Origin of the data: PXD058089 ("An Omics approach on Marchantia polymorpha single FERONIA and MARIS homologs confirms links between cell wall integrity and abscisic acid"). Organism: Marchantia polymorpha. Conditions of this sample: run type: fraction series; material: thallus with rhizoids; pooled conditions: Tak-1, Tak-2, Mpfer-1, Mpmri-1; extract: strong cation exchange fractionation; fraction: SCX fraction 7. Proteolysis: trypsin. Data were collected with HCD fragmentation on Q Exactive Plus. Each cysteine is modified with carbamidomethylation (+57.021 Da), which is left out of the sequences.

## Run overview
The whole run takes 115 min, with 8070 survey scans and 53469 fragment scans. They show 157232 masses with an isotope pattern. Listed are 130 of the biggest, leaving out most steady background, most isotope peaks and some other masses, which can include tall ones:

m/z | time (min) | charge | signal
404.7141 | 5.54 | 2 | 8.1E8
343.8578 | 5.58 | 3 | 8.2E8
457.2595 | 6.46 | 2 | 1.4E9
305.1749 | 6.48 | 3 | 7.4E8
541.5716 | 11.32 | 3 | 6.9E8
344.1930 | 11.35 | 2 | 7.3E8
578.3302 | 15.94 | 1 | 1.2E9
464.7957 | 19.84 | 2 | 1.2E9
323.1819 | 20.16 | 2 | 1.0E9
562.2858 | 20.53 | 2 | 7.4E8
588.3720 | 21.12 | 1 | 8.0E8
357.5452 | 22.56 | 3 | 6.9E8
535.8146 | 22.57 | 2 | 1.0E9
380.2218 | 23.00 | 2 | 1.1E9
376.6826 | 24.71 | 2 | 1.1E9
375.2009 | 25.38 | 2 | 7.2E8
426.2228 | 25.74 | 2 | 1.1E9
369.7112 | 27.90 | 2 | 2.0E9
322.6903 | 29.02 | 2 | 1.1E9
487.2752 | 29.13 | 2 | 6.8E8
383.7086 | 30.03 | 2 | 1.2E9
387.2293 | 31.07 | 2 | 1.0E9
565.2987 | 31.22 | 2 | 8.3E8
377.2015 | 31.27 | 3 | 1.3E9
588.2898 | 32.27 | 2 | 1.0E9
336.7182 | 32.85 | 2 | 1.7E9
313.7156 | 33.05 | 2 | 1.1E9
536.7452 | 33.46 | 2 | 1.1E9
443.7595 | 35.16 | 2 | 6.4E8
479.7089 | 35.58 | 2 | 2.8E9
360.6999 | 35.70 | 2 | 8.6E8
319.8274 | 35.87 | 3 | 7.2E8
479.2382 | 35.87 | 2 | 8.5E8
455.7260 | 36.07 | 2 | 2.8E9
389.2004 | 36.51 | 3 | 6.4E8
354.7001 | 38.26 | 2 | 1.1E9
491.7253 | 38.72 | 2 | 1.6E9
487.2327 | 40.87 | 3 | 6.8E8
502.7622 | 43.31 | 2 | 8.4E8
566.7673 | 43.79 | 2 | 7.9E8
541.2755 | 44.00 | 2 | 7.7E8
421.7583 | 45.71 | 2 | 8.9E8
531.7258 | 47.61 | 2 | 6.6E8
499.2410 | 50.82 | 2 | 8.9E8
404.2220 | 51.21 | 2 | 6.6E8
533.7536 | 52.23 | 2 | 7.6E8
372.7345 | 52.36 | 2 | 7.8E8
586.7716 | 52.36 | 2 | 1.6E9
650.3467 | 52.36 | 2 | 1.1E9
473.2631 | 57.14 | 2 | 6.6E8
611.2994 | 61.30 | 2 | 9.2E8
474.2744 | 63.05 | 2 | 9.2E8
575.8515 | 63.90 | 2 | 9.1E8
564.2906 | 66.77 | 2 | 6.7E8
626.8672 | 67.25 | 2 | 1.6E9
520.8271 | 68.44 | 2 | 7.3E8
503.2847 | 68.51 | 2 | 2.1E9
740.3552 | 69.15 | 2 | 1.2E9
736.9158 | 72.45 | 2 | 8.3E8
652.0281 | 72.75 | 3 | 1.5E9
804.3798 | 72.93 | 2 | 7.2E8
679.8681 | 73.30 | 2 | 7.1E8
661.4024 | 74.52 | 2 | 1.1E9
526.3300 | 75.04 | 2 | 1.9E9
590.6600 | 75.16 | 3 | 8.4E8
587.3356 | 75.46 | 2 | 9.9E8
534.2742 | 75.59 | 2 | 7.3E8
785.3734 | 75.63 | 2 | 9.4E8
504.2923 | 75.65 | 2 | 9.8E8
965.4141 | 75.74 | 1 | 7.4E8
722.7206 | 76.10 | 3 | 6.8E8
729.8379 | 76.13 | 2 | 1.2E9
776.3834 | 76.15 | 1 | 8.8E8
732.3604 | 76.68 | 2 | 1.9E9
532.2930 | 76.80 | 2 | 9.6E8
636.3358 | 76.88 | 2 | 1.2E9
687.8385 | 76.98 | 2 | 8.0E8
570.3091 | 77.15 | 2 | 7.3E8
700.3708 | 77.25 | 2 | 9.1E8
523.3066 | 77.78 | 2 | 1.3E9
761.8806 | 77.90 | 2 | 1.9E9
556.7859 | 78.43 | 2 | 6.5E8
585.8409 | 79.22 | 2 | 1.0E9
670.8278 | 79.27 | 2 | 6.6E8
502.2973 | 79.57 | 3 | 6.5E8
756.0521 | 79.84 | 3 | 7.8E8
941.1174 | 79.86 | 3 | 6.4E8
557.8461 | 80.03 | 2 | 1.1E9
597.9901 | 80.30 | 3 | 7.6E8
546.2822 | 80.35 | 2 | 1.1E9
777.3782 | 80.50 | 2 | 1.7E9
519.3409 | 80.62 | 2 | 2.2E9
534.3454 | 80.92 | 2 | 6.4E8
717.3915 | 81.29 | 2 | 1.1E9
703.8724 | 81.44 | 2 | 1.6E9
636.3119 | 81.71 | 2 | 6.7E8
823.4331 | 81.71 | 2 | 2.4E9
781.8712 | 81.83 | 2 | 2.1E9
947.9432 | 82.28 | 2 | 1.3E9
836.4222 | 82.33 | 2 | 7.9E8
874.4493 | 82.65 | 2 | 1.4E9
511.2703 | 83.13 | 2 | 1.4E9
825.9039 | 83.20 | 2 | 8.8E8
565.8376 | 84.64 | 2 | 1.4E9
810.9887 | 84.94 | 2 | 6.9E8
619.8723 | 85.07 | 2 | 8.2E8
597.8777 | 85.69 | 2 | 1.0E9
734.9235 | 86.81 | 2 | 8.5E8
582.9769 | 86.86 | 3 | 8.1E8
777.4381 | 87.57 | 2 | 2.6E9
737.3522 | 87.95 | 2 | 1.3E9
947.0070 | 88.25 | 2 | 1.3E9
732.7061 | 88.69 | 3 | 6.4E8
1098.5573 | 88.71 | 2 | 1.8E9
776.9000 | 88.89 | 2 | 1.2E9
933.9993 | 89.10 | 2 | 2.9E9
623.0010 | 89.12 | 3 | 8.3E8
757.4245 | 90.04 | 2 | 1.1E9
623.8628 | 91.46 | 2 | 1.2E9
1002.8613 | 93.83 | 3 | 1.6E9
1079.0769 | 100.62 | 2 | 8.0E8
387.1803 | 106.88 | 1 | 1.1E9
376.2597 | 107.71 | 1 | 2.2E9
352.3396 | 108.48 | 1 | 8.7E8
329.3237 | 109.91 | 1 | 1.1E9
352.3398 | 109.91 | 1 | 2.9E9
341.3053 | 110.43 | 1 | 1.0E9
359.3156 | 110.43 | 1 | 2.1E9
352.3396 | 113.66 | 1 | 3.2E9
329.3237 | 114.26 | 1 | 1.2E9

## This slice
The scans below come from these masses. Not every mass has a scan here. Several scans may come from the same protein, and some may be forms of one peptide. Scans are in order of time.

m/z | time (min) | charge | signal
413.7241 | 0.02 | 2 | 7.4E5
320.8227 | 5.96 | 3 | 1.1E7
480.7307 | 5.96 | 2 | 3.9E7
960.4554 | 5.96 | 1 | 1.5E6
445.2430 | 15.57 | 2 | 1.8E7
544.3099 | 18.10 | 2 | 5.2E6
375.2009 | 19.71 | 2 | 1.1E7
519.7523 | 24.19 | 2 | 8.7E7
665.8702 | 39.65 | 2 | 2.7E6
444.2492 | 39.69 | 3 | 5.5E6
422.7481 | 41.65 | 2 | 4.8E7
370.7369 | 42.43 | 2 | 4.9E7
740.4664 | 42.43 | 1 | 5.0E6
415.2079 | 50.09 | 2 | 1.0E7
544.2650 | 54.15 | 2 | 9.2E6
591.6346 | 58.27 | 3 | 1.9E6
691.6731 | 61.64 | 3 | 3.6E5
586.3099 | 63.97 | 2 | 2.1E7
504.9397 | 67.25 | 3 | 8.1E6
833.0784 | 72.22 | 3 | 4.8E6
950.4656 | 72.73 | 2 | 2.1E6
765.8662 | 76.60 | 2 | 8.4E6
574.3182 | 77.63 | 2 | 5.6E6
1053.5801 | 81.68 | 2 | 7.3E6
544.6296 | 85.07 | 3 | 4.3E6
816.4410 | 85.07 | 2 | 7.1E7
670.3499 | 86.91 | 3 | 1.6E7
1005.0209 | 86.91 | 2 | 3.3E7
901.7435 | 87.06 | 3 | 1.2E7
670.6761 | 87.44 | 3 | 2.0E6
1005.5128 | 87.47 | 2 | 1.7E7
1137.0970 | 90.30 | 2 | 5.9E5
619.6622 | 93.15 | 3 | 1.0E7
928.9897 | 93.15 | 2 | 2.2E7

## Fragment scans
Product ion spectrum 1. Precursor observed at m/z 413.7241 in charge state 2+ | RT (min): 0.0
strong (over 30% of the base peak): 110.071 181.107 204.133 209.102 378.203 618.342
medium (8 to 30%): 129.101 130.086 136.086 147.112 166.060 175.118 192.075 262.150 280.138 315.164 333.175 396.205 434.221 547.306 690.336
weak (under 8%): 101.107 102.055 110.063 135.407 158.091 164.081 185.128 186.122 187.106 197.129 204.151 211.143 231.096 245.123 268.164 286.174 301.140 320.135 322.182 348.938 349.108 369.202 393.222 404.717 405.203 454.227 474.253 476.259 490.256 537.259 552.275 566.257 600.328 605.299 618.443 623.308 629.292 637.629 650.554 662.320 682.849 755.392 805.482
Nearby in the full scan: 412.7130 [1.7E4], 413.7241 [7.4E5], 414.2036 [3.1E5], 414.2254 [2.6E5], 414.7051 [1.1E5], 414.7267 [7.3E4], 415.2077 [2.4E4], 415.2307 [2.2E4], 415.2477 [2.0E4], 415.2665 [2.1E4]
Proposed peptides:
  AHALTEGK - almost certain
Fragment matches: 209.102 = b2 | 618.342 = y6 | 110.071 = imm H | 378.203 = y7²⁺ | 204.133 = y2 | 181.107 = a2 | 129.101 = y1-H2O | 280.138 = b3 | 434.221 = y4 | 147.112 = y1 | 547.306 = y5 | 130.086 = y1-NH3 | 315.164 = y3-H2O | 333.175 = y3 | 186.122 = y2-H2O | 476.259 = b5-H2O | 185.128 = internal AL | 600.328 = y6-H2O | 393.222 = b4 | 605.299 = b6-H2O | 286.174 = internal ALT | 268.164 = internal ALT-H2O | 187.106 = y2-NH3 | 404.717 = parent-H2O²⁺ | 369.202 = y7-H2O²⁺ | 102.055 = imm E | 623.308 = b6 | 231.096 = internal TE | 101.107 = imm K | 662.320 = b7-H2O

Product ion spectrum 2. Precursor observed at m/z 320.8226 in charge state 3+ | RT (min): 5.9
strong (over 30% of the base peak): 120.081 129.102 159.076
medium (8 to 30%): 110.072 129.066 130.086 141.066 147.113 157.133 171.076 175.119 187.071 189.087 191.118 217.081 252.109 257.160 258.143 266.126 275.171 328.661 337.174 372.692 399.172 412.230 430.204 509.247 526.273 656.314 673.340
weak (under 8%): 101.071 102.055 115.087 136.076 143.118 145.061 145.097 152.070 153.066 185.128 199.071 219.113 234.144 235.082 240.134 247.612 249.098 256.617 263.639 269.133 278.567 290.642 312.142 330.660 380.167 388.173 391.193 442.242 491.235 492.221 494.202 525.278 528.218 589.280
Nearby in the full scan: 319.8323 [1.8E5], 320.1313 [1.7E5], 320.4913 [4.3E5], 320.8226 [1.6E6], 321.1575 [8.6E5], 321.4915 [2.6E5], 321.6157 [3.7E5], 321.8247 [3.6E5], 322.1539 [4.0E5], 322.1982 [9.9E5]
Proposed peptides:
  TDAFNHQK - almost certain
Fragment matches: 120.081 = imm F | 159.076 = internal DA-CO | 129.102 = y1-H2O | 110.072 = imm H | 191.118 = internal AF-CO | 526.273 = y4 | 337.174 = y5²⁺ | 187.071 = internal DA | 252.109 = internal NH | 673.340 = y5 | 147.113 = y1 | 372.692 = y6²⁺ | 130.086 = y1-NH3 | 258.143 = y2-NH3 | 509.247 = y4-NH3 | 412.230 = y3 | 189.087 = a2 | 217.081 = b2 | 275.171 = y2 | 656.314 = y5-NH3 | 430.204 = y7²⁺ | 257.160 = y2-H2O | 328.661 = y5-NH3²⁺ | 266.126 = internal HQ | 101.071 = imm Q | 380.167 = internal NHQ | 199.071 = b2-H2O | 219.113 = internal AF | 263.639 = y4²⁺

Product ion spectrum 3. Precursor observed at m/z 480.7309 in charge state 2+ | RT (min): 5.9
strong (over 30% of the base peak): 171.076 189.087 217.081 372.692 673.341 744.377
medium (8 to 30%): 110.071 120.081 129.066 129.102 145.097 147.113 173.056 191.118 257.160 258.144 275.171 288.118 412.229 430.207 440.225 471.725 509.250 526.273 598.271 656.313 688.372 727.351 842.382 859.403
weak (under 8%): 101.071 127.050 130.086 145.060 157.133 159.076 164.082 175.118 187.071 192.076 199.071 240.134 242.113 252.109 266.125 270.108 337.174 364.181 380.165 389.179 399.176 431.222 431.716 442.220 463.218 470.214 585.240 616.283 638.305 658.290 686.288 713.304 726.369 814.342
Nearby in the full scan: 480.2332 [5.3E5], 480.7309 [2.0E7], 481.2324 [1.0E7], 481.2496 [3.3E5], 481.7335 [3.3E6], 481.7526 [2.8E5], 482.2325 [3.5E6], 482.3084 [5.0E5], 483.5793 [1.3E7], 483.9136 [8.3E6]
Same neutral mass as scan 2, at another charge and at about the same time. Recurring here: that scan's y1, y2, y3, y4, y5, y5²⁺, y6²⁺ and y7²⁺.
Proposed peptides:
  TDAFNHQK - almost certain
Fragment matches: 217.081 = b2 | 744.377 = y6 | 189.087 = a2 | 372.692 = y6²⁺ | 673.341 = y5 | 288.118 = b3 | 526.273 = y4 | 430.207 = y7²⁺ | 859.403 = y7 | 412.229 = y3 | 147.113 = y1 | 258.144 = y2-NH3 | 275.171 = y2 | 129.102 = y1-H2O | 727.351 = y6-NH3 | 120.081 = imm F | 471.725 = parent-H2O²⁺ | 656.313 = y5-NH3 | 110.071 = imm H | 257.160 = y2-H2O | 509.250 = y4-NH3 | 842.382 = y7-NH3 | 337.174 = y5²⁺ | 470.214 = internal AFNH | 130.086 = y1-NH3 | 399.176 = internal FNH | 252.109 = internal NH | 270.108 = b3-H2O | 199.071 = b2-H2O | 159.076 = internal DA-CO | 266.125 = internal HQ | 686.288 = b6 | 814.342 = b7 | 101.071 = imm Q | 187.071 = internal DA | 658.290 = a6 | 364.181 = y6-NH3²⁺ | 380.165 = internal NHQ

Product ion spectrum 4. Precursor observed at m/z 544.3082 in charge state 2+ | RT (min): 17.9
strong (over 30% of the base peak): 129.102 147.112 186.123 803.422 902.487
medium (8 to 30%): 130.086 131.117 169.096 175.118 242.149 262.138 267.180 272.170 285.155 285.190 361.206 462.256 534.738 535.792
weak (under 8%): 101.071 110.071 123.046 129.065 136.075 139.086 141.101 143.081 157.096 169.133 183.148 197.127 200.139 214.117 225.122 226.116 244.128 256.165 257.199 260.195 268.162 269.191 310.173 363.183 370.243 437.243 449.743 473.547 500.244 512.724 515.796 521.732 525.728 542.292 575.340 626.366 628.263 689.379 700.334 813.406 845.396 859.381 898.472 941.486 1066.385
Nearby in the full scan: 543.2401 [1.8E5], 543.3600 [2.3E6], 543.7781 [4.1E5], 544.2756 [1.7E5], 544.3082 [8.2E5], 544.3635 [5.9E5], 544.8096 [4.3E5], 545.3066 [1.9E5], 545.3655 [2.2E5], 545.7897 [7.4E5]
Proposed peptides:
  GKVNNITVDK - almost certain
Fragment matches: 129.102 = y1-H2O | 186.123 = b2 | 902.487 = y8 | 147.112 = y1 | 803.422 = y7 | 262.138 = y2 | 462.256 = y4 | 130.086 = y1-NH3 | 285.190 = b3 | 267.180 = b3-H2O | 361.206 = y3 | 169.096 = b2-NH3 | 535.792 = parent-NH3²⁺ | 689.379 = y6 | 244.128 = y2-H2O | 575.340 = y5 | 515.796 = y9²⁺ | 214.117 = internal VN | 268.162 = b3-NH3 | 257.199 = a3

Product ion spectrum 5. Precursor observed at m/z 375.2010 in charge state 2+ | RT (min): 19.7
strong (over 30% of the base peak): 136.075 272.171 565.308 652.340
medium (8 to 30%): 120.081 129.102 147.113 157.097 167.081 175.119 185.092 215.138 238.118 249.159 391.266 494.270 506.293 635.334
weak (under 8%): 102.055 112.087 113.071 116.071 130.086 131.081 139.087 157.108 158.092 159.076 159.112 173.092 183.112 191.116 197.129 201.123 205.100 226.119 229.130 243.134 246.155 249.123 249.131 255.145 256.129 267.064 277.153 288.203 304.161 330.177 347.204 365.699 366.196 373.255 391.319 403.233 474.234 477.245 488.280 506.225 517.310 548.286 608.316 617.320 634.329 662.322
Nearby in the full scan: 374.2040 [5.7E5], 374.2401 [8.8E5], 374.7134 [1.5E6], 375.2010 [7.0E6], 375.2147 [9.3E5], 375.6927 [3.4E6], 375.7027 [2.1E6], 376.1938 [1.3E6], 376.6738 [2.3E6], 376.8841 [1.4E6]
Proposed peptides:
  PSAFTAR - almost certain
Fragment matches: 652.340 = y6 | 565.308 = y5 | 157.097 = a2 | 175.119 = y1 | 494.270 = y4 | 185.092 = b2 | 167.081 = b2-H2O | 120.081 = imm F | 238.118 = b3-H2O | 347.204 = y3 | 634.329 = y6-H2O | 330.177 = y3-NH3 | 246.155 = y2 | 158.092 = y1-NH3 | 256.129 = b3 | 173.092 = internal TA | 131.081 = internal SA-CO | 159.076 = internal SA | 112.087 = imm R-NH3 | 477.245 = y4-NH3 | 366.196 = parent-H2O²⁺ | 157.108 = y1-H2O | 548.286 = y5-NH3 | 249.123 = internal FT | 229.130 = y2-NH3

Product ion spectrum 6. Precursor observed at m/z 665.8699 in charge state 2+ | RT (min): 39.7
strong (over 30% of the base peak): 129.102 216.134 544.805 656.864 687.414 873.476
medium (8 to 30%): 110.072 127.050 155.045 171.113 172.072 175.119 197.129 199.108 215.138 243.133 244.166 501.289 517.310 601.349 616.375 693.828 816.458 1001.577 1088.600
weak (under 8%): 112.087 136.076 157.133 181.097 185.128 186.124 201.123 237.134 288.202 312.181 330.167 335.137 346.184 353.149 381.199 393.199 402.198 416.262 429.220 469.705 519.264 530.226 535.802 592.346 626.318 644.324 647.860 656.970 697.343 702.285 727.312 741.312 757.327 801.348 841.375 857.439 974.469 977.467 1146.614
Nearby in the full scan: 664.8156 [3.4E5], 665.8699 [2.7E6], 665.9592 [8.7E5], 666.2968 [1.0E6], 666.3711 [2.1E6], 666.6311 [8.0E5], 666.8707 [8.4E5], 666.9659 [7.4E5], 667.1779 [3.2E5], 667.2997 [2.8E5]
Proposed peptides:
  ELSKGEAVTAGLR - almost certain
Fragment matches: 873.476 = y9 | 656.864 = parent-H2O²⁺ | 216.134 = internal SK | 544.805 = y11²⁺ | 687.414 = y7 | 501.289 = y10²⁺ | 175.119 = y1 | 215.138 = a2 | 1088.600 = y11 | 816.458 = y8 | 517.310 = y5 | 171.113 = internal AV | 616.375 = y6 | 243.133 = b2 | 1001.577 = y10 | 601.349 = y12²⁺ | 626.318 = b6-H2O | 592.346 = y12-H2O²⁺ | 186.124 = internal KG | 644.324 = b6 | 201.123 = internal LS | 288.202 = y2 | 416.262 = y4 | 330.167 = b3 | 535.802 = y11-H2O²⁺ | 697.343 = b7-H2O | 112.087 = imm R-NH3 | 402.198 = internal SKGE

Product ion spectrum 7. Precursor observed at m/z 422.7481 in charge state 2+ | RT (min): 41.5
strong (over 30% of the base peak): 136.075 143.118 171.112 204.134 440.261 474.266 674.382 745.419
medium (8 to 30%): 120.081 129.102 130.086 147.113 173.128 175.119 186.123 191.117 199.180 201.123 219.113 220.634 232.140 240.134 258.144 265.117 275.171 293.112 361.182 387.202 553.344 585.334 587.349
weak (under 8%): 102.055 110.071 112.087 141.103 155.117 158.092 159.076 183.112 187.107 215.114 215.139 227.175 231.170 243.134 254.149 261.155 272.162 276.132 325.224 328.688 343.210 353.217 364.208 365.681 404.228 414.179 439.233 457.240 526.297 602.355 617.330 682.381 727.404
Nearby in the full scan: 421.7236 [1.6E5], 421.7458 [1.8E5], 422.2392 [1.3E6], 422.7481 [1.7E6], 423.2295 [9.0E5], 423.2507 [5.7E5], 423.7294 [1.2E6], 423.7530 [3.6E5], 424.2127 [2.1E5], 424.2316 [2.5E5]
Proposed peptides:
  VASLLEGR - almost certain
Fragment matches: 674.382 = y6 | 143.118 = a2 | 171.112 = b2 | 474.266 = y4 | 745.419 = y7 | 232.140 = y2 | 199.180 = internal LL-CO | 361.182 = y3 | 173.128 = internal SL-CO | 587.349 = y5 | 175.119 = y1 | 240.134 = b3-H2O | 201.123 = internal SL | 258.144 = b3 | 272.162 = internal ASL | 727.404 = y7-H2O | 227.175 = internal LL | 364.208 = y7-H2O²⁺ | 353.217 = b4-H2O | 159.076 = internal AS | 457.240 = y4-NH3 | 158.092 = y1-NH3 | 112.087 = imm R-NH3 | 328.688 = y6-H2O²⁺ | 183.112 = internal SL-H2O | 102.055 = imm E | 215.114 = y2-NH3 | 215.139 = internal LE-CO | 243.134 = internal LE | 254.149 = internal ASL-H2O

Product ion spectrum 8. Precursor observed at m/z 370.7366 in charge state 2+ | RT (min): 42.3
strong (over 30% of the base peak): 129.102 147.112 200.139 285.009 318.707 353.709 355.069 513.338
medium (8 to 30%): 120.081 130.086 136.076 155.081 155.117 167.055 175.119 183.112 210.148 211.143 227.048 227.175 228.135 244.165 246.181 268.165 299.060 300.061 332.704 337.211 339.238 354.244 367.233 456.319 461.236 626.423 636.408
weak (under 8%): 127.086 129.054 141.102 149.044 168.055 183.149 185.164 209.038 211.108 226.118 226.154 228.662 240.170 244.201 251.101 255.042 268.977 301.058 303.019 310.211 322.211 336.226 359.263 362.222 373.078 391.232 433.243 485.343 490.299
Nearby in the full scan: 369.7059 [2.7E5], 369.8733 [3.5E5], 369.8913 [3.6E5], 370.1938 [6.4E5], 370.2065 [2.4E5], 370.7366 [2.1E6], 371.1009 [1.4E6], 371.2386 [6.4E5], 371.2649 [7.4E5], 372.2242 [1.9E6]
Proposed peptides:
  NLGPLVK - almost certain
Fragment matches: 200.139 = a2 | 513.338 = y5 | 129.102 = y1-H2O | 147.112 = y1 | 268.165 = internal LGP | 130.086 = y1-NH3 | 246.181 = y2 | 456.319 = y4 | 228.135 = b2 | 626.423 = y6 | 367.233 = internal GPLV | 211.108 = b2-NH3 | 228.662 = y4²⁺ | 362.222 = parent-NH3²⁺ | 310.211 = internal PLV | 359.263 = y3

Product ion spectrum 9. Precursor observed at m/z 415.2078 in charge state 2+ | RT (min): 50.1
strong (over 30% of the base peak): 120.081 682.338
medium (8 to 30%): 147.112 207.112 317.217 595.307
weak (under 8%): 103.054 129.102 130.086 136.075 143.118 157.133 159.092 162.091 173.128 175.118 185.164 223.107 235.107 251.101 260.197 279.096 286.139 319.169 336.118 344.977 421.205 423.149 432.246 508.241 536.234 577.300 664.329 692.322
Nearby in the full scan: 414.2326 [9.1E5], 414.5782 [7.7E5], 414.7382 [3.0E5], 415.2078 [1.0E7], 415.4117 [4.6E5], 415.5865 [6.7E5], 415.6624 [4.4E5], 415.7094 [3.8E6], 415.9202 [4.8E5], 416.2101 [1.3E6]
Proposed peptides:
  FSYDGLK - almost certain
Fragment matches: 120.081 = imm F | 682.338 = y6 | 207.112 = a2 | 595.307 = y5 | 317.217 = y3 | 147.112 = y1 | 432.246 = y4 | 129.102 = y1-H2O | 136.075 = imm Y | 336.118 = internal YDG | 235.107 = b2 | 130.086 = y1-NH3 | 423.149 = internal SYDG | 664.329 = y6-H2O | 223.107 = internal SY-CO | 260.197 = y2 | 251.101 = internal SY | 279.096 = internal YD | 286.139 = internal DGL | 577.300 = y5-H2O

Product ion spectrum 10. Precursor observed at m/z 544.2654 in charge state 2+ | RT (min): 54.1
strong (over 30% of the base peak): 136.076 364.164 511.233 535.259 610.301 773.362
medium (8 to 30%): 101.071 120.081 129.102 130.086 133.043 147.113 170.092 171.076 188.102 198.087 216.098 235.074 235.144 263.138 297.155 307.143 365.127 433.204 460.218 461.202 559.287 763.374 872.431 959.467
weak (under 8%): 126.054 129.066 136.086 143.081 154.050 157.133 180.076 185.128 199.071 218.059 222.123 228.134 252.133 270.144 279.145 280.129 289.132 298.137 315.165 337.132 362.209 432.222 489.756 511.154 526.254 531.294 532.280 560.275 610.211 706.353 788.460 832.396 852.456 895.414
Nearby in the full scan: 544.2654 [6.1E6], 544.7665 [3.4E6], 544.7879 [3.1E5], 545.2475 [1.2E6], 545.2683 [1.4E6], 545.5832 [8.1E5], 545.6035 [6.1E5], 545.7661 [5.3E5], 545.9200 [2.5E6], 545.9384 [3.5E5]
Proposed peptides:
  QSVYVFGCK - almost certain
Fragment matches: 511.233 = y4 | 136.076 = imm Y | 535.259 = parent-H2O²⁺ | 773.362 = y6 | 610.301 = y5 | 364.164 = y3 | 872.431 = y7 | 198.087 = b2-H2O | 307.143 = y2 | 461.202 = b4-NH3 | 297.155 = b3-H2O | 235.144 = internal VY-CO | 147.113 = y1 | 129.102 = y1-H2O | 216.098 = b2 | 460.218 = b4-H2O | 559.287 = b5-H2O | 959.467 = y8 | 101.071 = a1 | 133.043 = imm C(cam) | 188.102 = a2 | 263.138 = internal VY | 120.081 = imm F | 130.086 = y1-NH3 | 365.127 = internal FGC | 763.374 = b7-H2O | 298.137 = b3-NH3 | 315.165 = b3 | 199.071 = b2-NH3 | 706.353 = b6-H2O | 560.275 = b5-NH3 | 289.132 = y2-H2O | 362.209 = internal VYV | 218.059 = internal GC

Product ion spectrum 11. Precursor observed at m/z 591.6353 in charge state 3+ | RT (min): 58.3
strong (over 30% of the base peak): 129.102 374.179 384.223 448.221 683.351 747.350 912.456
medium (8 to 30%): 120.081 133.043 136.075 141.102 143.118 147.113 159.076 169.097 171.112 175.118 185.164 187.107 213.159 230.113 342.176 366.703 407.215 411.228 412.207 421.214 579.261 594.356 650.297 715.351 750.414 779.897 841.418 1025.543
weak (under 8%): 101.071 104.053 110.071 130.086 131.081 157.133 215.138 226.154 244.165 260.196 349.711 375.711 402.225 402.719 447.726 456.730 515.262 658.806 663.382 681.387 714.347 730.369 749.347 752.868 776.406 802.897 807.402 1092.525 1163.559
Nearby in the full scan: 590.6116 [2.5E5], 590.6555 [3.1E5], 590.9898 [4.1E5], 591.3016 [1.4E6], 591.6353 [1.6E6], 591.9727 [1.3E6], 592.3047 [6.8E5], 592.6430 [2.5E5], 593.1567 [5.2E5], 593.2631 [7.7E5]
Proposed peptides:
  TPKPVASCALPAMPGM(ox)K isolated at M+1 - more likely than not
  TPKPVASCALPAMP(ox)GMK isolated at M+1 - less likely
These differ only in where the modification sits.
Fragment matches for the leading candidate: 747.350 = y7 | 448.221 = y4 | 683.351 = y7-CH4SO | 374.179 = y7²⁺ | 912.456 = b9 | 384.223 = y4-CH4SO | 129.102 = y1-H2O | 169.097 = internal PA | 159.076 = internal AS | 171.112 = a2 | 579.261 = y5 | 133.043 = imm C(cam) | 147.113 = y1 | 1025.543 = b10 | 412.207 = b8-H2O²⁺ | 650.297 = y6 | 421.214 = b8²⁺ | 594.356 = b6 | 841.418 = b8 | 141.102 = internal PA-CO | 681.387 = b7 | 456.730 = b9²⁺ | 447.726 = b9-H2O²⁺ | 226.154 = internal PK | 131.081 = internal AS-CO | 714.347 = y14-H2O²⁺ | 515.262 = y5-CH4SO | 663.382 = b7-H2O | 104.053 = imm M | 130.086 = y1-NH3

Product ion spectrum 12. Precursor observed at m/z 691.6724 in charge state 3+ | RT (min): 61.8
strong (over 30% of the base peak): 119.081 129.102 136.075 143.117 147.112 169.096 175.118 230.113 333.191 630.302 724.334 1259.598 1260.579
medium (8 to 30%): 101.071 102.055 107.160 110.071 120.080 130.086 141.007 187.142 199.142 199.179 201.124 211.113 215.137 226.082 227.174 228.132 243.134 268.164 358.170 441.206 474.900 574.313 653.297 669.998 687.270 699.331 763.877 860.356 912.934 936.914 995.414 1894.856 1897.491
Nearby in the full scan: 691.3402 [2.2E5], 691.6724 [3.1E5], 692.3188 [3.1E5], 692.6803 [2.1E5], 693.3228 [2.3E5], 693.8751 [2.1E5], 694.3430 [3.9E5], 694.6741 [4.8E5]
Proposed peptides:
  TQQTSPAVPTVGDARDDWK isolated at M+1 - highly likely
Fragment matches: 1259.598 = y11 | 230.113 = b2 | 147.112 = y1 | 129.102 = y1-H2O | 333.191 = y2 | 630.302 = y11²⁺ | 763.877 = y14²⁺ | 268.164 = internal PAV | 101.071 = imm Q | 130.086 = y1-NH3 | 358.170 = b3 | 441.206 = b4-H2O

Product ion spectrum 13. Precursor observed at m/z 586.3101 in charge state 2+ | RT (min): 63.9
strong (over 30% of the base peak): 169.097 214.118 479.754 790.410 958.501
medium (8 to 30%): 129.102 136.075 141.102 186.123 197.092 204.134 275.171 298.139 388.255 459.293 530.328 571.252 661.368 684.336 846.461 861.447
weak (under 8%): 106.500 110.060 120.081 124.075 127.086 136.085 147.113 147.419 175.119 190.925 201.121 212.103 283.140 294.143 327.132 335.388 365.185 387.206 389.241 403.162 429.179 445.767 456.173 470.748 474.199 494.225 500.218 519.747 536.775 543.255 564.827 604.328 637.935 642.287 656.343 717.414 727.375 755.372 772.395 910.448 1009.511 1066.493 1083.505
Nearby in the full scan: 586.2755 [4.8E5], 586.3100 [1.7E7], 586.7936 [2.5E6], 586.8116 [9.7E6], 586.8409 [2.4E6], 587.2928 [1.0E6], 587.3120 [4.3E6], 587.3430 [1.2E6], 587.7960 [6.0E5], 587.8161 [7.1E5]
Proposed peptides:
  VNPAEMAAIAGK - almost certain
Fragment matches: 479.754 = y10²⁺ | 958.501 = y10 | 169.097 = internal PA | 790.410 = y8 | 214.118 = b2 | 861.447 = y9 | 661.368 = y7 | 141.102 = internal PA-CO | 571.252 = internal PAEMAA | 197.092 = b2-NH3 | 298.139 = internal PAE | 275.171 = y3 | 530.328 = y6 | 186.123 = a2 | 204.134 = y2 | 388.255 = y4 | 459.293 = y5 | 129.102 = y1-H2O | 429.179 = internal PAEM | 147.113 = y1 | 772.395 = y8-H2O | 536.775 = y11²⁺ | 212.103 = internal NP | 470.748 = y10-H2O²⁺ | 500.218 = internal PAEMA | 403.162 = internal AEMA | 642.287 = b6 | 283.140 = internal NPA | 294.143 = b3-NH3 | 494.225 = b5-NH3 | 365.185 = b4-NH3 | 387.206 = internal MAAI

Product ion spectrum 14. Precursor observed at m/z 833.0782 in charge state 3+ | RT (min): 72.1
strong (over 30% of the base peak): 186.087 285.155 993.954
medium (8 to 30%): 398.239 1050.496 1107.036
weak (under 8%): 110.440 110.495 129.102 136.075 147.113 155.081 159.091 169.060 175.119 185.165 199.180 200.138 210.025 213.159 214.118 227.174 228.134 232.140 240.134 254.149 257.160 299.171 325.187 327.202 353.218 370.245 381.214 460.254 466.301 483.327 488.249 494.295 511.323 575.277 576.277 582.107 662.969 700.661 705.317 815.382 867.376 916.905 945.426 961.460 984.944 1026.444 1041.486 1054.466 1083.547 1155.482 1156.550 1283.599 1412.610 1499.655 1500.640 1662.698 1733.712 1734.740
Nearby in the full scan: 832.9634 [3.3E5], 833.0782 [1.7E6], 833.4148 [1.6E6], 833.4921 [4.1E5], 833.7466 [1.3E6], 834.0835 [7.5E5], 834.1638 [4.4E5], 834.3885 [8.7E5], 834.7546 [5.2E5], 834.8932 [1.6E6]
Proposed peptides:
  ANVILPGVAYSEKEGTYENTEGR - almost certain
Fragment matches: 993.954 = y18²⁺ | 186.087 = b2 | 285.155 = b3 | 1050.496 = y19²⁺ | 398.239 = b4 | 1107.036 = y20²⁺ | 1026.444 = y9 | 1155.482 = y10 | 945.426 = y17²⁺ | 370.245 = a4 | 984.944 = y18-H2O²⁺ | 511.323 = b5 | 254.149 = internal PGV | 867.376 = y15²⁺ | 1499.655 = y13 | 257.160 = a3 | 169.060 = b2-NH3 | 213.159 = internal VI | 175.119 = y1 | 232.140 = y2 | 1041.486 = y19-H2O²⁺ | 325.187 = internal PGVA | 381.214 = b4-NH3 | 185.165 = internal VI-CO | 488.249 = internal PGVAY | 483.327 = a5 | 494.295 = b5-NH3 | 327.202 = internal NVI | 155.081 = internal PG | 136.075 = imm Y | 576.277 = y5 | 199.180 = internal IL-CO | 227.174 = internal IL | 705.317 = y6 | 228.134 = internal GVA | 575.277 = internal PGVAYS | 214.118 = internal NV

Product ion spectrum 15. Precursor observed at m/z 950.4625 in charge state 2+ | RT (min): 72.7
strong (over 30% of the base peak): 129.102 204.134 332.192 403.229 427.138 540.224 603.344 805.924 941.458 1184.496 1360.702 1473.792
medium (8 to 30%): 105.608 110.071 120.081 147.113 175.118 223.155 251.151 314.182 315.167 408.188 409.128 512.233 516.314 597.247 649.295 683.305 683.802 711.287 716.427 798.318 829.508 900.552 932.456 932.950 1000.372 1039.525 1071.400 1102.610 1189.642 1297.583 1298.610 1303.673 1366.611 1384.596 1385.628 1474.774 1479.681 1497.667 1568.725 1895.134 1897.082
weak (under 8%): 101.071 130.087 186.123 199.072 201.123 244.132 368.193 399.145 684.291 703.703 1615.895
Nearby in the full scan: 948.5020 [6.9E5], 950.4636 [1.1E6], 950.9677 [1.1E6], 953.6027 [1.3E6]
Proposed peptides:
  CEHLGNSSDALLSIAQGK - almost certain
Fragment matches: 427.138 = b3 | 1360.702 = y14 | 805.924 = y16²⁺ | 403.229 = y4 | 941.458 = parent-H2O²⁺ | 540.224 = b4 | 603.344 = y6 | 1473.792 = y15 | 204.134 = y2 | 1184.496 = b11 | 129.102 = y1-H2O | 332.192 = y3 | 683.802 = b13-H2O²⁺ | 716.427 = y7 | 1297.583 = b12 | 110.071 = imm H | 1189.642 = y12 | 1479.681 = b14-H2O | 1000.372 = b9 | 516.314 = y5 | 1568.725 = b15 | 1071.400 = b10 | 1384.596 = b13 | 315.167 = y3-NH3 | 711.287 = b6 | 1303.673 = y13 | 900.552 = y9 | 147.113 = y1 | 1366.611 = b13-H2O | 251.151 = internal HL | 597.247 = b5 | 829.508 = y8 | 1102.610 = y11 | 649.295 = b12²⁺ | 798.318 = b7 | 314.182 = y3-H2O | 223.155 = internal HL-CO | 409.128 = b3-H2O | 186.123 = y2-H2O | 130.087 = y1-NH3 | 399.145 = a3 | 684.291 = b13-NH3²⁺ | 101.071 = imm Q | 201.123 = internal LS

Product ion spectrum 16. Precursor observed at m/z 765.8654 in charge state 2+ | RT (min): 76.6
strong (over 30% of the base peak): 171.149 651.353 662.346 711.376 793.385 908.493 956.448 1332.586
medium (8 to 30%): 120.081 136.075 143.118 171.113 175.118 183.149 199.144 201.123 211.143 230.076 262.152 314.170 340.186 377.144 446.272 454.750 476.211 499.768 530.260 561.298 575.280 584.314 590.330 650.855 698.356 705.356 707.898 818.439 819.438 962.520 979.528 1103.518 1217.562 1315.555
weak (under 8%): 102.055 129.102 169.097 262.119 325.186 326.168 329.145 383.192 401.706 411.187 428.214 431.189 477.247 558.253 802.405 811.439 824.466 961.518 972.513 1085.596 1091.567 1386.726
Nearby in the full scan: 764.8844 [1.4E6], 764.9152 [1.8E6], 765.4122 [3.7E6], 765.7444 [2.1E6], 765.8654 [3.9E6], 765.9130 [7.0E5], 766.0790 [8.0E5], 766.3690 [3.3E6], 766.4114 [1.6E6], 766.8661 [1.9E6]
Proposed peptides:
  VVDNFYMTDAISR - almost certain
Fragment matches: 956.448 = y8 | 793.385 = y7 | 171.149 = a2 | 1332.586 = y11 | 662.346 = y6 | 199.144 = b2 | 1103.518 = y9 | 446.272 = y4 | 1217.562 = y10 | 175.118 = y1 | 230.076 = internal DN | 120.081 = imm F | 377.144 = internal DNF | 575.280 = b5 | 314.170 = b3 | 262.152 = y2 | 136.075 = imm Y | 561.298 = y5 | 201.123 = internal IS | 476.211 = internal VDNF | 1315.555 = y11-NH3 | 329.145 = internal VDN | 428.214 = b4 | 411.187 = b4-NH3 | 558.253 = b5-NH3 | 262.119 = internal NF
Probably co-isolated: DLPIEHIPGPEGVR (2+, m/z 764.91): 326.168 = b3 | 705.356 = b6 | 711.376 = y7 | 818.439 = b7 | 824.466 = y8 | 961.518 = y9 | 972.513 = b9

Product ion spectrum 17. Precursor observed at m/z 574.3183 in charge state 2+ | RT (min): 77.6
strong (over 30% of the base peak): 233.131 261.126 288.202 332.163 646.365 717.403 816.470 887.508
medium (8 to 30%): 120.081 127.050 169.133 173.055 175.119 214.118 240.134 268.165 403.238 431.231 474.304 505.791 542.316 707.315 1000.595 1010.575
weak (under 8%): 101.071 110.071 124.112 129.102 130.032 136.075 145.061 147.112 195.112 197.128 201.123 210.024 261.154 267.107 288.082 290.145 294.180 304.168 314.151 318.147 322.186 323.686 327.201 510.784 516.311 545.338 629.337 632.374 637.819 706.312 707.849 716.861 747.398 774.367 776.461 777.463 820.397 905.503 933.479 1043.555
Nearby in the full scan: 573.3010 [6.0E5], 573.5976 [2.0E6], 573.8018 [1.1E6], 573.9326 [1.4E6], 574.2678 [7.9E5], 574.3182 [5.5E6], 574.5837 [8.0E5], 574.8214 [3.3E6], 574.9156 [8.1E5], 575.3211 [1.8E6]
Proposed peptides:
  M(ox)LAVAPNLFR - almost certain
Fragment matches: 887.508 = y8 | 233.131 = a2 | 816.470 = y7 | 261.126 = b2 | 717.403 = y6 | 332.163 = b3 | 646.365 = y5 | 175.119 = y1 | 268.165 = b3-CH4SO | 1000.595 = y9 | 542.316 = parent-CH4SO²⁺ | 120.081 = imm F | 431.231 = b4 | 403.238 = a4 | 197.128 = b2-CH4SO | 304.168 = a3 | 323.686 = y5²⁺ | 629.337 = y5-NH3 | 322.186 = y2 | 314.151 = b3-H2O

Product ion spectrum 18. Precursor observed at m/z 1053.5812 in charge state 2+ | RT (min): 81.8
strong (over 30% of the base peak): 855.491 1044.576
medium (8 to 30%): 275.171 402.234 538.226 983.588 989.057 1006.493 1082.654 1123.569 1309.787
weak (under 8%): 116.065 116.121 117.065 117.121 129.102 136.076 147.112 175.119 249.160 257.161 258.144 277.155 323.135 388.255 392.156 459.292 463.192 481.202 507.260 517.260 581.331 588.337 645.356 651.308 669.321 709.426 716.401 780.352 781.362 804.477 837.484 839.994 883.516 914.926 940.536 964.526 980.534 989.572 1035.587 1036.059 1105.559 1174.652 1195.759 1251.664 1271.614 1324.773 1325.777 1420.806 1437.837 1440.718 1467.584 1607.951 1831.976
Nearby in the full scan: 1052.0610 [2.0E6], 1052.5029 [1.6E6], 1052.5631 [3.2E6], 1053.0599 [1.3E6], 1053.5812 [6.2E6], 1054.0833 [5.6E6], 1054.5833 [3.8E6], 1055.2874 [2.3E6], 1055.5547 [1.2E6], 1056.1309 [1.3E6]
Proposed peptides:
  EPNSAGLQNLVKPLGEAIQK - almost certain
Fragment matches: 1044.576 = parent-H2O²⁺ | 855.491 = y8 | 983.588 = y9 | 538.226 = b6-H2O | 989.057 = y19²⁺ | 1006.493 = b10-H2O | 1309.787 = y12 | 275.171 = y2 | 1082.654 = y10 | 1123.569 = b11 | 645.356 = y6 | 1607.951 = y15 | 258.144 = y2-NH3 | 459.292 = y4 | 651.308 = b7-H2O | 1437.837 = y13 | 804.477 = y15²⁺ | 481.202 = b5-H2O | 940.536 = y18²⁺ | 129.102 = y1-H2O | 147.112 = y1 | 883.516 = y17²⁺ | 1420.806 = y13-NH3 | 1105.559 = b11-H2O | 388.255 = y3 | 257.161 = y2-H2O | 780.352 = b8-NH3 | 1195.759 = y11 | 980.534 = b19²⁺ | 669.321 = b7 | 839.994 = y16²⁺ | 1831.976 = b18 | 837.484 = y8-H2O | 323.135 = b3-H2O | 1251.664 = b12 | 581.331 = internal PLGEAI | 588.337 = y5

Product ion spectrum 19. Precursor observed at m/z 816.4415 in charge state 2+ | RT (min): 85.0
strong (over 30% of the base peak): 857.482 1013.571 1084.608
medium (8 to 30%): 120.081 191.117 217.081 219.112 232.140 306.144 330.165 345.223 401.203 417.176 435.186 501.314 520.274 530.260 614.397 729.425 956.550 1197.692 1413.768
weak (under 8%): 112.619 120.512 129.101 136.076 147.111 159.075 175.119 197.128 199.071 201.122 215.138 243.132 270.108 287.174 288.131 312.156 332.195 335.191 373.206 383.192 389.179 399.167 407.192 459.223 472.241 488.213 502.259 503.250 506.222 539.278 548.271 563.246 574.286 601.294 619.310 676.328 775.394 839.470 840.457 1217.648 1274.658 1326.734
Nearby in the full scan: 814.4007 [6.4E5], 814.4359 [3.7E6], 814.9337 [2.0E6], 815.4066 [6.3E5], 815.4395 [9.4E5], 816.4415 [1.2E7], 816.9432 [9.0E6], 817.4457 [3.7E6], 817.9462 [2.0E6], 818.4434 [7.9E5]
Proposed peptides:
  FASEIAGVQDLGVLGR - almost certain
Fragment matches: 1084.608 = y11 | 1013.571 = y10 | 857.482 = y8 | 120.081 = imm F | 1197.692 = y12 | 435.186 = b4 | 417.176 = b4-H2O | 219.112 = b2 | 614.397 = y6 | 729.425 = y7 | 217.081 = internal SE | 956.550 = y9 | 330.165 = internal SEI | 345.223 = y3 | 501.314 = y5 | 232.140 = y2 | 191.117 = a2 | 520.274 = a5 | 306.144 = b3 | 530.260 = b5-H2O | 1413.768 = y14 | 401.203 = internal ASEI | 548.271 = b5 | 175.119 = y1 | 407.192 = a4 | 288.131 = b3-H2O | 1326.734 = y13 | 840.457 = y8-NH3 | 601.294 = b6-H2O | 312.156 = internal SEI-H2O | 199.071 = internal SE-H2O | 619.310 = b6 | 215.138 = internal EI-CO | 676.328 = b7 | 775.394 = b8 | 839.470 = y8-H2O | 159.075 = internal AS | 243.132 = internal EI

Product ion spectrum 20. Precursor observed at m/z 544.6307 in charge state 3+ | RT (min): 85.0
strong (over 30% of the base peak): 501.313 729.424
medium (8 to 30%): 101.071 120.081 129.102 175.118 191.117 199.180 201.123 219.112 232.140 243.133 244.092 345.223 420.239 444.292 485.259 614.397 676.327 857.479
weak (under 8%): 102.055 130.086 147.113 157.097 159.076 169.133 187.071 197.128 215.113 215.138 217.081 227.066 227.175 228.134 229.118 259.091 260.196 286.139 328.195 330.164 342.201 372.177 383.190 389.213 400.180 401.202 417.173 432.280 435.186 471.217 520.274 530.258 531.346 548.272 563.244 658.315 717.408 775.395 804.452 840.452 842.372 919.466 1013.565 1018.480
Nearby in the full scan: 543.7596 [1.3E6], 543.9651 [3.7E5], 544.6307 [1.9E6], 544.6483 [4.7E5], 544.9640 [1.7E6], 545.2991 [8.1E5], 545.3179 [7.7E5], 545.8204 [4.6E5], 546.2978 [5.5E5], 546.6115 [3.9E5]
The same neutral mass as scan 19, at another charge and at about the same time. Recurring here: that scan's y1, y2, y3, y5, y6, y7, y8 and y10.
Proposed peptides:
  FASEIAGVQDLGVLGR - almost certain
Fragment matches: 501.313 = y5 | 729.424 = y7 | 120.081 = imm F | 614.397 = y6 | 345.223 = y3 | 857.479 = y8 | 244.092 = internal QD | 191.117 = a2 | 129.102 = internal GV-CO | 676.327 = b7 | 219.112 = b2 | 444.292 = y4 | 232.140 = y2 | 101.071 = imm Q | 420.239 = y8-H2O²⁺ | 243.133 = internal EI | 201.123 = internal DL-CO | 175.118 = y1 | 840.452 = y8-NH3 | 215.138 = internal EI-CO | 217.081 = internal SE | 417.173 = b4-H2O | 228.134 = internal VQ | 435.186 = b4 | 286.139 = internal DLG | 658.315 = b7-H2O | 328.195 = y3-NH3 | 330.164 = internal SEI | 157.097 = internal GV | 400.180 = internal GVQD | 530.258 = b5-H2O | 548.272 = b5 | 215.113 = y2-NH3 | 102.055 = imm E | 775.395 = b8 | 229.118 = internal DL | 1013.565 = y10 | 520.274 = a5 | 159.076 = internal AS | 1018.480 = b10 | 401.202 = internal ASEI

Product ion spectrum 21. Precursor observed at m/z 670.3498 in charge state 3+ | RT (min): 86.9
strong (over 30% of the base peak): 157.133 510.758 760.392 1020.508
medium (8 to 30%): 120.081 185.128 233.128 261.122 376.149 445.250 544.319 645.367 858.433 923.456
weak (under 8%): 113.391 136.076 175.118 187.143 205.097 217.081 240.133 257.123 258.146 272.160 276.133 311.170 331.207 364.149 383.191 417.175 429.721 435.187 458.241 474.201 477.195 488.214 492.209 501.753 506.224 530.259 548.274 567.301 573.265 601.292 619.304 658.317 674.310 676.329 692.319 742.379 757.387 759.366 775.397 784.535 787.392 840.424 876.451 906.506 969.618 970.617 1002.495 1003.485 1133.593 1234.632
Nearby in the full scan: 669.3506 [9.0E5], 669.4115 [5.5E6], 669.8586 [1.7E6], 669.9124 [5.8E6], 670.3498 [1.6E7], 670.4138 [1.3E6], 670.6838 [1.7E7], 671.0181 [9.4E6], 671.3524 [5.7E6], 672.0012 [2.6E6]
Proposed peptides:
  ALSEFAGVTLPYDTVNGVR - almost certain
Fragment matches: 1020.508 = y9 | 510.758 = y9²⁺ | 760.392 = y7 | 157.133 = a2 | 923.456 = y8 | 645.367 = y6 | 233.128 = internal PY-CO | 185.128 = b2 | 445.250 = y4 | 376.149 = internal PYD | 858.433 = b9-H2O | 544.319 = y5 | 261.122 = internal PY | 120.081 = imm F | 1234.632 = y11 | 175.118 = y1 | 364.149 = internal SEF | 501.753 = y9-H2O²⁺ | 217.081 = internal SE | 136.076 = imm Y | 1133.593 = y10 | 1002.495 = y9-H2O | 331.207 = y3 | 676.329 = b7 | 775.397 = b8 | 435.187 = internal SEFA | 1003.485 = y9-NH3 | 658.317 = b7-H2O | 876.451 = b9 | 240.133 = internal GVT-H2O | 272.160 = b3 | 548.274 = b5 | 619.304 = b6 | 601.292 = b6-H2O | 530.259 = b5-H2O | 567.301 = y10²⁺ | 383.191 = b4-H2O | 477.195 = internal PYDT | 276.133 = internal FAG | 742.379 = y7-H2O | 258.146 = internal GVT | 757.387 = b8-H2O

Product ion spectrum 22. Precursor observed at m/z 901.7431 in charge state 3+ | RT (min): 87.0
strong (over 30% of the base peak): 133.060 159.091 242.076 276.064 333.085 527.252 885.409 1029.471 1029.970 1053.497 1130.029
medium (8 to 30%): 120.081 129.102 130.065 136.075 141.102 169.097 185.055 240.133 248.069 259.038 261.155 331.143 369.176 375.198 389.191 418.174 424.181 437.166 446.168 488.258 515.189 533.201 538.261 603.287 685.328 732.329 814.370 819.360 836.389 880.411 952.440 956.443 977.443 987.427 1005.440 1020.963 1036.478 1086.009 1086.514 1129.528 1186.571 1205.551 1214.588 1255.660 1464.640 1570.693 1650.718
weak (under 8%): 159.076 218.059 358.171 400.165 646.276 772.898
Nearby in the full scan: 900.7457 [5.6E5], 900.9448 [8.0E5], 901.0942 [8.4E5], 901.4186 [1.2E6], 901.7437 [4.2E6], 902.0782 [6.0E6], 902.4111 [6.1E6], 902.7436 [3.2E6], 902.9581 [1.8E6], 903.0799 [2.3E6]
Proposed peptides:
  DCGLSLPGPHVDESWPAAEFYNNK - almost certain
Fragment matches: 1029.970 = y18²⁺ 13C | 1053.497 = y9 | 333.085 = b3 | 1029.471 = y18²⁺ | 527.252 = y9²⁺ | 276.064 = b2 | 159.091 = imm W | 1130.029 = y20²⁺ 13C | 885.409 = y7 | 685.328 = y5 | 956.443 = y8 | 375.198 = y3 | 515.189 = b5-H2O | 418.174 = a4 | 538.261 = y4 | 1129.528 = y20²⁺ | 814.370 = y6 | 1214.588 = y22²⁺ | 169.097 = internal PA | 1086.514 = y19²⁺ 13C | 248.069 = a2 | 261.155 = y2 | 446.168 = b4 | 129.102 = y1-H2O | 488.258 = internal PGPHV | 141.102 = internal PA-CO | 1036.478 = y9-NH3 | 240.133 = internal PAA | 369.176 = internal PAAE | 603.287 = internal PGPHVD | 533.201 = b5 | 1086.009 = y19²⁺ | 136.075 = imm Y | 331.143 = internal CGL | 1020.963 = y18-NH3²⁺ | 389.191 = internal PGPH | 1650.718 = b15 | 1464.640 = b14 | 120.081 = imm F | 952.440 = y16²⁺ | 218.059 = internal CG | 358.171 = y3-NH3

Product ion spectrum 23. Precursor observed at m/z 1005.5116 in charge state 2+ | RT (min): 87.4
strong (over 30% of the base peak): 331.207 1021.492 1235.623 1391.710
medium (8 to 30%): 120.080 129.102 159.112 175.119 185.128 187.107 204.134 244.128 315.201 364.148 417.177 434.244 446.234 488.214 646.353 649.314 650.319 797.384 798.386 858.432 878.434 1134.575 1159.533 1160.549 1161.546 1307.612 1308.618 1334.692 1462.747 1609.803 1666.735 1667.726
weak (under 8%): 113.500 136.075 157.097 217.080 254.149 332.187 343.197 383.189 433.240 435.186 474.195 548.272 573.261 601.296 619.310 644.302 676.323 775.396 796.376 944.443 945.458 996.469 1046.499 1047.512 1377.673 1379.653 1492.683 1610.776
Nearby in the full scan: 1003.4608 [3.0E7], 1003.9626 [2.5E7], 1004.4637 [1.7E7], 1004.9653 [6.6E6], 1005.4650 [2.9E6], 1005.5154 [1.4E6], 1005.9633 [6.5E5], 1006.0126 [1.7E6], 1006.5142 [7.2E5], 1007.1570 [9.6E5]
Against scan 21, the neutral mass is about 0.98 Da heavier. Recurring here: that scan's b2, b5, b6, b7, b8, y1 and y3. Moved by the same mass: scan 21's y4 to 446.234, y6 to 646.353, y9 to 1021.492, y10 to 1134.575, y11 to 1235.623.
Proposed peptides:
  ALSEFAGVTLPYDTVN(deam)GVR - almost certain
Fragment matches: 1021.492 = y9 | 1235.623 = y11 | 331.207 = y3 | 1391.710 = y13 | 1134.575 = y10 | 1462.747 = y14 | 129.102 = internal GV-CO | 446.234 = y4 | 646.353 = y6 | 1334.692 = y12 | 858.432 = b9-H2O | 175.119 = y1 | 120.080 = imm F | 1609.803 = y15 | 185.128 = b2 | 364.148 = internal SEF | 383.189 = b4-H2O | 435.186 = internal SEFA | 217.080 = internal SE | 676.323 = b7 | 157.097 = internal GV | 136.075 = imm Y | 548.272 = b5 | 601.296 = b6-H2O | 254.149 = b3-H2O | 619.310 = b6 | 775.396 = b8

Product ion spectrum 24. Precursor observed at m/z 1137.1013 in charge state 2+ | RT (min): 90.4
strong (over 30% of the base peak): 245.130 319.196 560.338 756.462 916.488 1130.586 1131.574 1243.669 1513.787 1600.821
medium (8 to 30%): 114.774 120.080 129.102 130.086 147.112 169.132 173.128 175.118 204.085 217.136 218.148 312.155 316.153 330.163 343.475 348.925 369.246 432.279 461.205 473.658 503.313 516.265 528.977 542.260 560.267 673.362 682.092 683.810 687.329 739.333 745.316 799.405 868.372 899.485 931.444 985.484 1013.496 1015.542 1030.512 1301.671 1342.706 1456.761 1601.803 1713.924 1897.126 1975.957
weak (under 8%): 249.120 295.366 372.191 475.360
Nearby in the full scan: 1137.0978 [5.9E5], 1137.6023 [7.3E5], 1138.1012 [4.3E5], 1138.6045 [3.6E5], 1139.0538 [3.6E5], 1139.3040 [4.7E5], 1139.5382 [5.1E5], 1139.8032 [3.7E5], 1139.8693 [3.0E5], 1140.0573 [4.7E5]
Proposed peptides:
  LMVSELSGNVIDVCPVGALTAK - almost certain
Fragment matches: 1243.669 = y12 | 1130.586 = y11 | 916.488 = y9 | 1600.821 = y16 | 756.462 = y8 | 560.338 = y6 | 1513.787 = y15 | 245.130 = b2 | 319.196 = y3 | 1030.512 = b10 | 1342.706 = y13 | 1015.542 = y10 | 217.136 = a2 | 560.267 = b5 | 147.112 = y1 | 1456.761 = y14 | 542.260 = b5-H2O | 129.102 = y1-H2O | 432.279 = y4 | 1013.496 = b10-NH3 | 312.155 = internal SEL-H2O | 1713.924 = y17 | 330.163 = internal SEL | 673.362 = b6 | 503.313 = y5 | 218.148 = y2 | 931.444 = b9 | 799.405 = b8-H2O | 130.086 = y1-NH3

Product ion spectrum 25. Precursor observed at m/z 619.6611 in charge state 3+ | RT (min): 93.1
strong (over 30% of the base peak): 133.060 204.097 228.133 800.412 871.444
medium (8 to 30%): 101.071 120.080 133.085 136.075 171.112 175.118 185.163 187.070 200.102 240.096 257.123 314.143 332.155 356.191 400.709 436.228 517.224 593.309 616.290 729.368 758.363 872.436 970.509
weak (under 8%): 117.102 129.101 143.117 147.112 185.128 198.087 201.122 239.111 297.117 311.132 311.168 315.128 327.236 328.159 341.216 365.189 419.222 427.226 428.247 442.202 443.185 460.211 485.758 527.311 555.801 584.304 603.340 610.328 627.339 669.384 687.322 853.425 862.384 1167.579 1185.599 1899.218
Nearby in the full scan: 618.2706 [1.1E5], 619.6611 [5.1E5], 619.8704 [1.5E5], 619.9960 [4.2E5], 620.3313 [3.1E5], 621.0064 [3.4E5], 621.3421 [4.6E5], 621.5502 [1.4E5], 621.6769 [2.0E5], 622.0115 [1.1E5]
Proposed peptides:
  SDKDAVLAAVQSIVQQAN - almost certain
Fragment matches: 133.060 = y1 | 871.444 = b9 | 228.133 = internal VQ | 800.412 = b8 | 204.097 = y2 | 101.071 = imm Q | 729.368 = b7 | 616.290 = b6 | 400.709 = b8²⁺ | 257.123 = internal QQ | 187.070 = y2-NH3 | 517.224 = b5 | 332.155 = y3 | 970.509 = b10 | 356.191 = b7-H2O²⁺ | 436.228 = b9²⁺ | 171.112 = internal AV | 593.309 = b12²⁺ | 314.143 = y3-H2O | 200.102 = internal QA | 428.247 = internal VQSI | 443.185 = y4-NH3 | 201.122 = internal SI | 315.128 = y3-NH3 | 328.159 = internal QQA | 427.226 = b9-H2O²⁺ | 185.128 = internal LA | 485.758 = b10²⁺ | 1185.599 = b12 | 143.117 = internal AV-CO | 584.304 = b12-H2O²⁺ | 1167.579 = b12-H2O | 460.211 = y4 | 365.189 = b7²⁺ | 442.202 = y4-H2O | 341.216 = internal IVQ | 853.425 = b9-H2O

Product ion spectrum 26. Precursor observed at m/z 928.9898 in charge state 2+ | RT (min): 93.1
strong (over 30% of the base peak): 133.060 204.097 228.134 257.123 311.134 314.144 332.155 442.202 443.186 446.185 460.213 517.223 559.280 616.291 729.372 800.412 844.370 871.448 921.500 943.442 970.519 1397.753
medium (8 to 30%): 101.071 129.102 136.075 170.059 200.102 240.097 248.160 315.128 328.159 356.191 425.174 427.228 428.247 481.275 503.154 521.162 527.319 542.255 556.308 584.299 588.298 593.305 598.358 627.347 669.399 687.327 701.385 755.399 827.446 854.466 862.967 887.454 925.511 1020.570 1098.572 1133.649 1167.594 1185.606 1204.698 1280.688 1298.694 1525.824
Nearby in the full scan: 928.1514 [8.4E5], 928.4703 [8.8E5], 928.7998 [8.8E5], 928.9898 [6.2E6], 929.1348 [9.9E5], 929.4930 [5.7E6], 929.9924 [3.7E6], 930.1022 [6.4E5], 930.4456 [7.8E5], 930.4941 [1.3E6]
The same neutral mass as scan 25, at another charge and at about the same time. The peaks in common include that scan's b9, b10, b12, b12²⁺, y1, y2, y3 and y4.
Proposed peptides:
  SDKDAVLAAVQSIVQQAN - almost certain
Fragment matches: 616.291 = b6 | 871.448 = b9 | 729.372 = b7 | 800.412 = b8 | 970.519 = b10 | 460.213 = y4 | 332.155 = y3 | 133.060 = y1 | 517.223 = b5 | 559.280 = y5 | 1397.753 = b14 | 314.144 = y3-H2O | 442.202 = y4-H2O | 228.134 = internal VQ | 443.186 = y4-NH3 | 257.123 = internal QQ | 204.097 = y2 | 446.185 = b4 | 356.191 = internal VQQ | 1098.572 = b11 | 1298.694 = b13 | 887.454 = y8 | 427.228 = internal VQQA | 1280.688 = b13-H2O | 428.247 = internal VQSI | 101.071 = imm Q | 315.128 = y3-NH3 | 1185.606 = b12 | 328.159 = internal QQA | 200.102 = internal QA | 584.299 = b12-H2O²⁺ | 1167.594 = b12-H2O | 1525.824 = b15 | 542.255 = y5-NH3 | 862.967 = b17²⁺ | 827.446 = b16²⁺ | 593.305 = b12²⁺ | 588.298 = a6

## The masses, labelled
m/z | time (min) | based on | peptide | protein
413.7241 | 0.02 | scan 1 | AHALTEGK | C-CAP/cofactor C-like domain-containing protein (A0A176VNS2)
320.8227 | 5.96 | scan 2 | TDAFNHQK | C-CAP/cofactor C-like domain-containing protein (A0A176VNS2)
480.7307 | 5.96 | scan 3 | TDAFNHQK | C-CAP/cofactor C-like domain-containing protein (A0A176VNS2)
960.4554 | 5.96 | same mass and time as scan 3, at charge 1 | TDAFNHQK | C-CAP/cofactor C-like domain-containing protein (A0A176VNS2)
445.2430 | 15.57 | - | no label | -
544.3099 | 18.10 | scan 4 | GKVNNITVDK | C-CAP/cofactor C-like domain-containing protein (A0A176VNS2)
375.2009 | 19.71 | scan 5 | PSAFTAR | NADH dehydrogenase [ubiquinone] iron-sulfur protein 1, mitochondrial (A0A176VNQ2)
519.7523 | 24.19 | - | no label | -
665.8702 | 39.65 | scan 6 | ELSKGEAVTAGLR | C-CAP/cofactor C-like domain-containing protein (A0A176VNS2)
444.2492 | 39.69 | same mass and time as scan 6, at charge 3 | ELSKGEAVTAGLR | C-CAP/cofactor C-like domain-containing protein (A0A176VNS2)
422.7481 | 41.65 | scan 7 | VASLLEGR | C-CAP/cofactor C-like domain-containing protein (A0A176VNS2)
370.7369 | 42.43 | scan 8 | NLGPLVK | NADH dehydrogenase [ubiquinone] iron-sulfur protein 1, mitochondrial (A0A176VNQ2)
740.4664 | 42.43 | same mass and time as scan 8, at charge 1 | NLGPLVK | NADH dehydrogenase [ubiquinone] iron-sulfur protein 1, mitochondrial (A0A176VNQ2)
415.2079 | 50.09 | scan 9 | FSYDGLK | NADH dehydrogenase [ubiquinone] iron-sulfur protein 1, mitochondrial (A0A176VNQ2)
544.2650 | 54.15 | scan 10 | QSVYVFGCK | C-CAP/cofactor C-like domain-containing protein (A0A176VNS2)
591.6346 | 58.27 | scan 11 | TPKPVASCALPAMPGM(ox)K isolated at M+1 (site uncertain) | NADH dehydrogenase [ubiquinone] iron-sulfur protein 1, mitochondrial (A0A176VNQ2)
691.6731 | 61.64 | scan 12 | TQQTSPAVPTVGDARDDWK isolated at M+1 | NADH dehydrogenase [ubiquinone] iron-sulfur protein 1, mitochondrial (A0A176VNQ2)
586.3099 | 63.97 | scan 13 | VNPAEMAAIAGK | NADH dehydrogenase [ubiquinone] iron-sulfur protein 1, mitochondrial (A0A176VNQ2)
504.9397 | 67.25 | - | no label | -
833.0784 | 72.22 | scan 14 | ANVILPGVAYSEKEGTYENTEGR | NADH dehydrogenase [ubiquinone] iron-sulfur protein 1, mitochondrial (A0A176VNQ2)
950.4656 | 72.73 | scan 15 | CEHLGNSSDALLSIAQGK | NADH dehydrogenase [ubiquinone] iron-sulfur protein 1, mitochondrial (A0A176VNQ2)
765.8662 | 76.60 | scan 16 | VVDNFYMTDAISR | NADH dehydrogenase [ubiquinone] iron-sulfur protein 1, mitochondrial (A0A176VNQ2)
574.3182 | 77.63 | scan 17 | M(ox)LAVAPNLFR | NADH dehydrogenase [ubiquinone] iron-sulfur protein 1, mitochondrial (A0A176VNQ2)
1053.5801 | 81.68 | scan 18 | EPNSAGLQNLVKPLGEAIQK | C-CAP/cofactor C-like domain-containing protein (A0A176VNS2)
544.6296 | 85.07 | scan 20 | FASEIAGVQDLGVLGR | NADH dehydrogenase [ubiquinone] iron-sulfur protein 1, mitochondrial (A0A176VNQ2)
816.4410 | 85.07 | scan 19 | FASEIAGVQDLGVLGR | NADH dehydrogenase [ubiquinone] iron-sulfur protein 1, mitochondrial (A0A176VNQ2)
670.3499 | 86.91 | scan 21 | ALSEFAGVTLPYDTVNGVR | NADH dehydrogenase [ubiquinone] iron-sulfur protein 1, mitochondrial (A0A176VNQ2)
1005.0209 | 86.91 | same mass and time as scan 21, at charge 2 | ALSEFAGVTLPYDTVNGVR | NADH dehydrogenase [ubiquinone] iron-sulfur protein 1, mitochondrial (A0A176VNQ2)
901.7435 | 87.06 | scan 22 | DCGLSLPGPHVDESWPAAEFYNNK | C-CAP/cofactor C-like domain-containing protein (A0A176VNS2)
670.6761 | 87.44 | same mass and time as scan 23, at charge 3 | ALSEFAGVTLPYDTVN(deam)GVR | NADH dehydrogenase [ubiquinone] iron-sulfur protein 1, mitochondrial (A0A176VNQ2)
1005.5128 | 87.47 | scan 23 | ALSEFAGVTLPYDTVN(deam)GVR | NADH dehydrogenase [ubiquinone] iron-sulfur protein 1, mitochondrial (A0A176VNQ2)
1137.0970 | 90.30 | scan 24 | LMVSELSGNVIDVCPVGALTAK | NADH dehydrogenase [ubiquinone] iron-sulfur protein 1, mitochondrial (A0A176VNQ2)
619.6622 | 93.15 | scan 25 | SDKDAVLAAVQSIVQQAN | NADH dehydrogenase [ubiquinone] iron-sulfur protein 1, mitochondrial (A0A176VNQ2)
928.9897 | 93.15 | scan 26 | SDKDAVLAAVQSIVQQAN | NADH dehydrogenase [ubiquinone] iron-sulfur protein 1, mitochondrial (A0A176VNQ2)

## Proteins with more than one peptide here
- Scans 1, 2, 3, 4, 6, 7, 10, 18 and 22: 8 peptides of C-CAP/cofactor C-like domain-containing protein (AXG93_613s1030, A0A176VNS2). These scans cover residues 17-24, 116-143, 145-152, 170-193, 309-321, 391-399 and 407-416 of its 520 residues.
- Scans 5, 8, 9, 11, 12, 13, 14, 15, 16, 17, 19, 20, 21, 23, 24, 25 and 26: 14 peptides of NADH dehydrogenase [ubiquinone] iron-sulfur protein 1, mitochondrial (AXG93_2423s1290, A0A176VNQ2). These scans cover residues 171-187, 250-256, 271-286, 299-327, 378-384, 419-430, 526-543, 568-585, 661-702, 706-724, 727-736 and 766-778 of its 793 residues.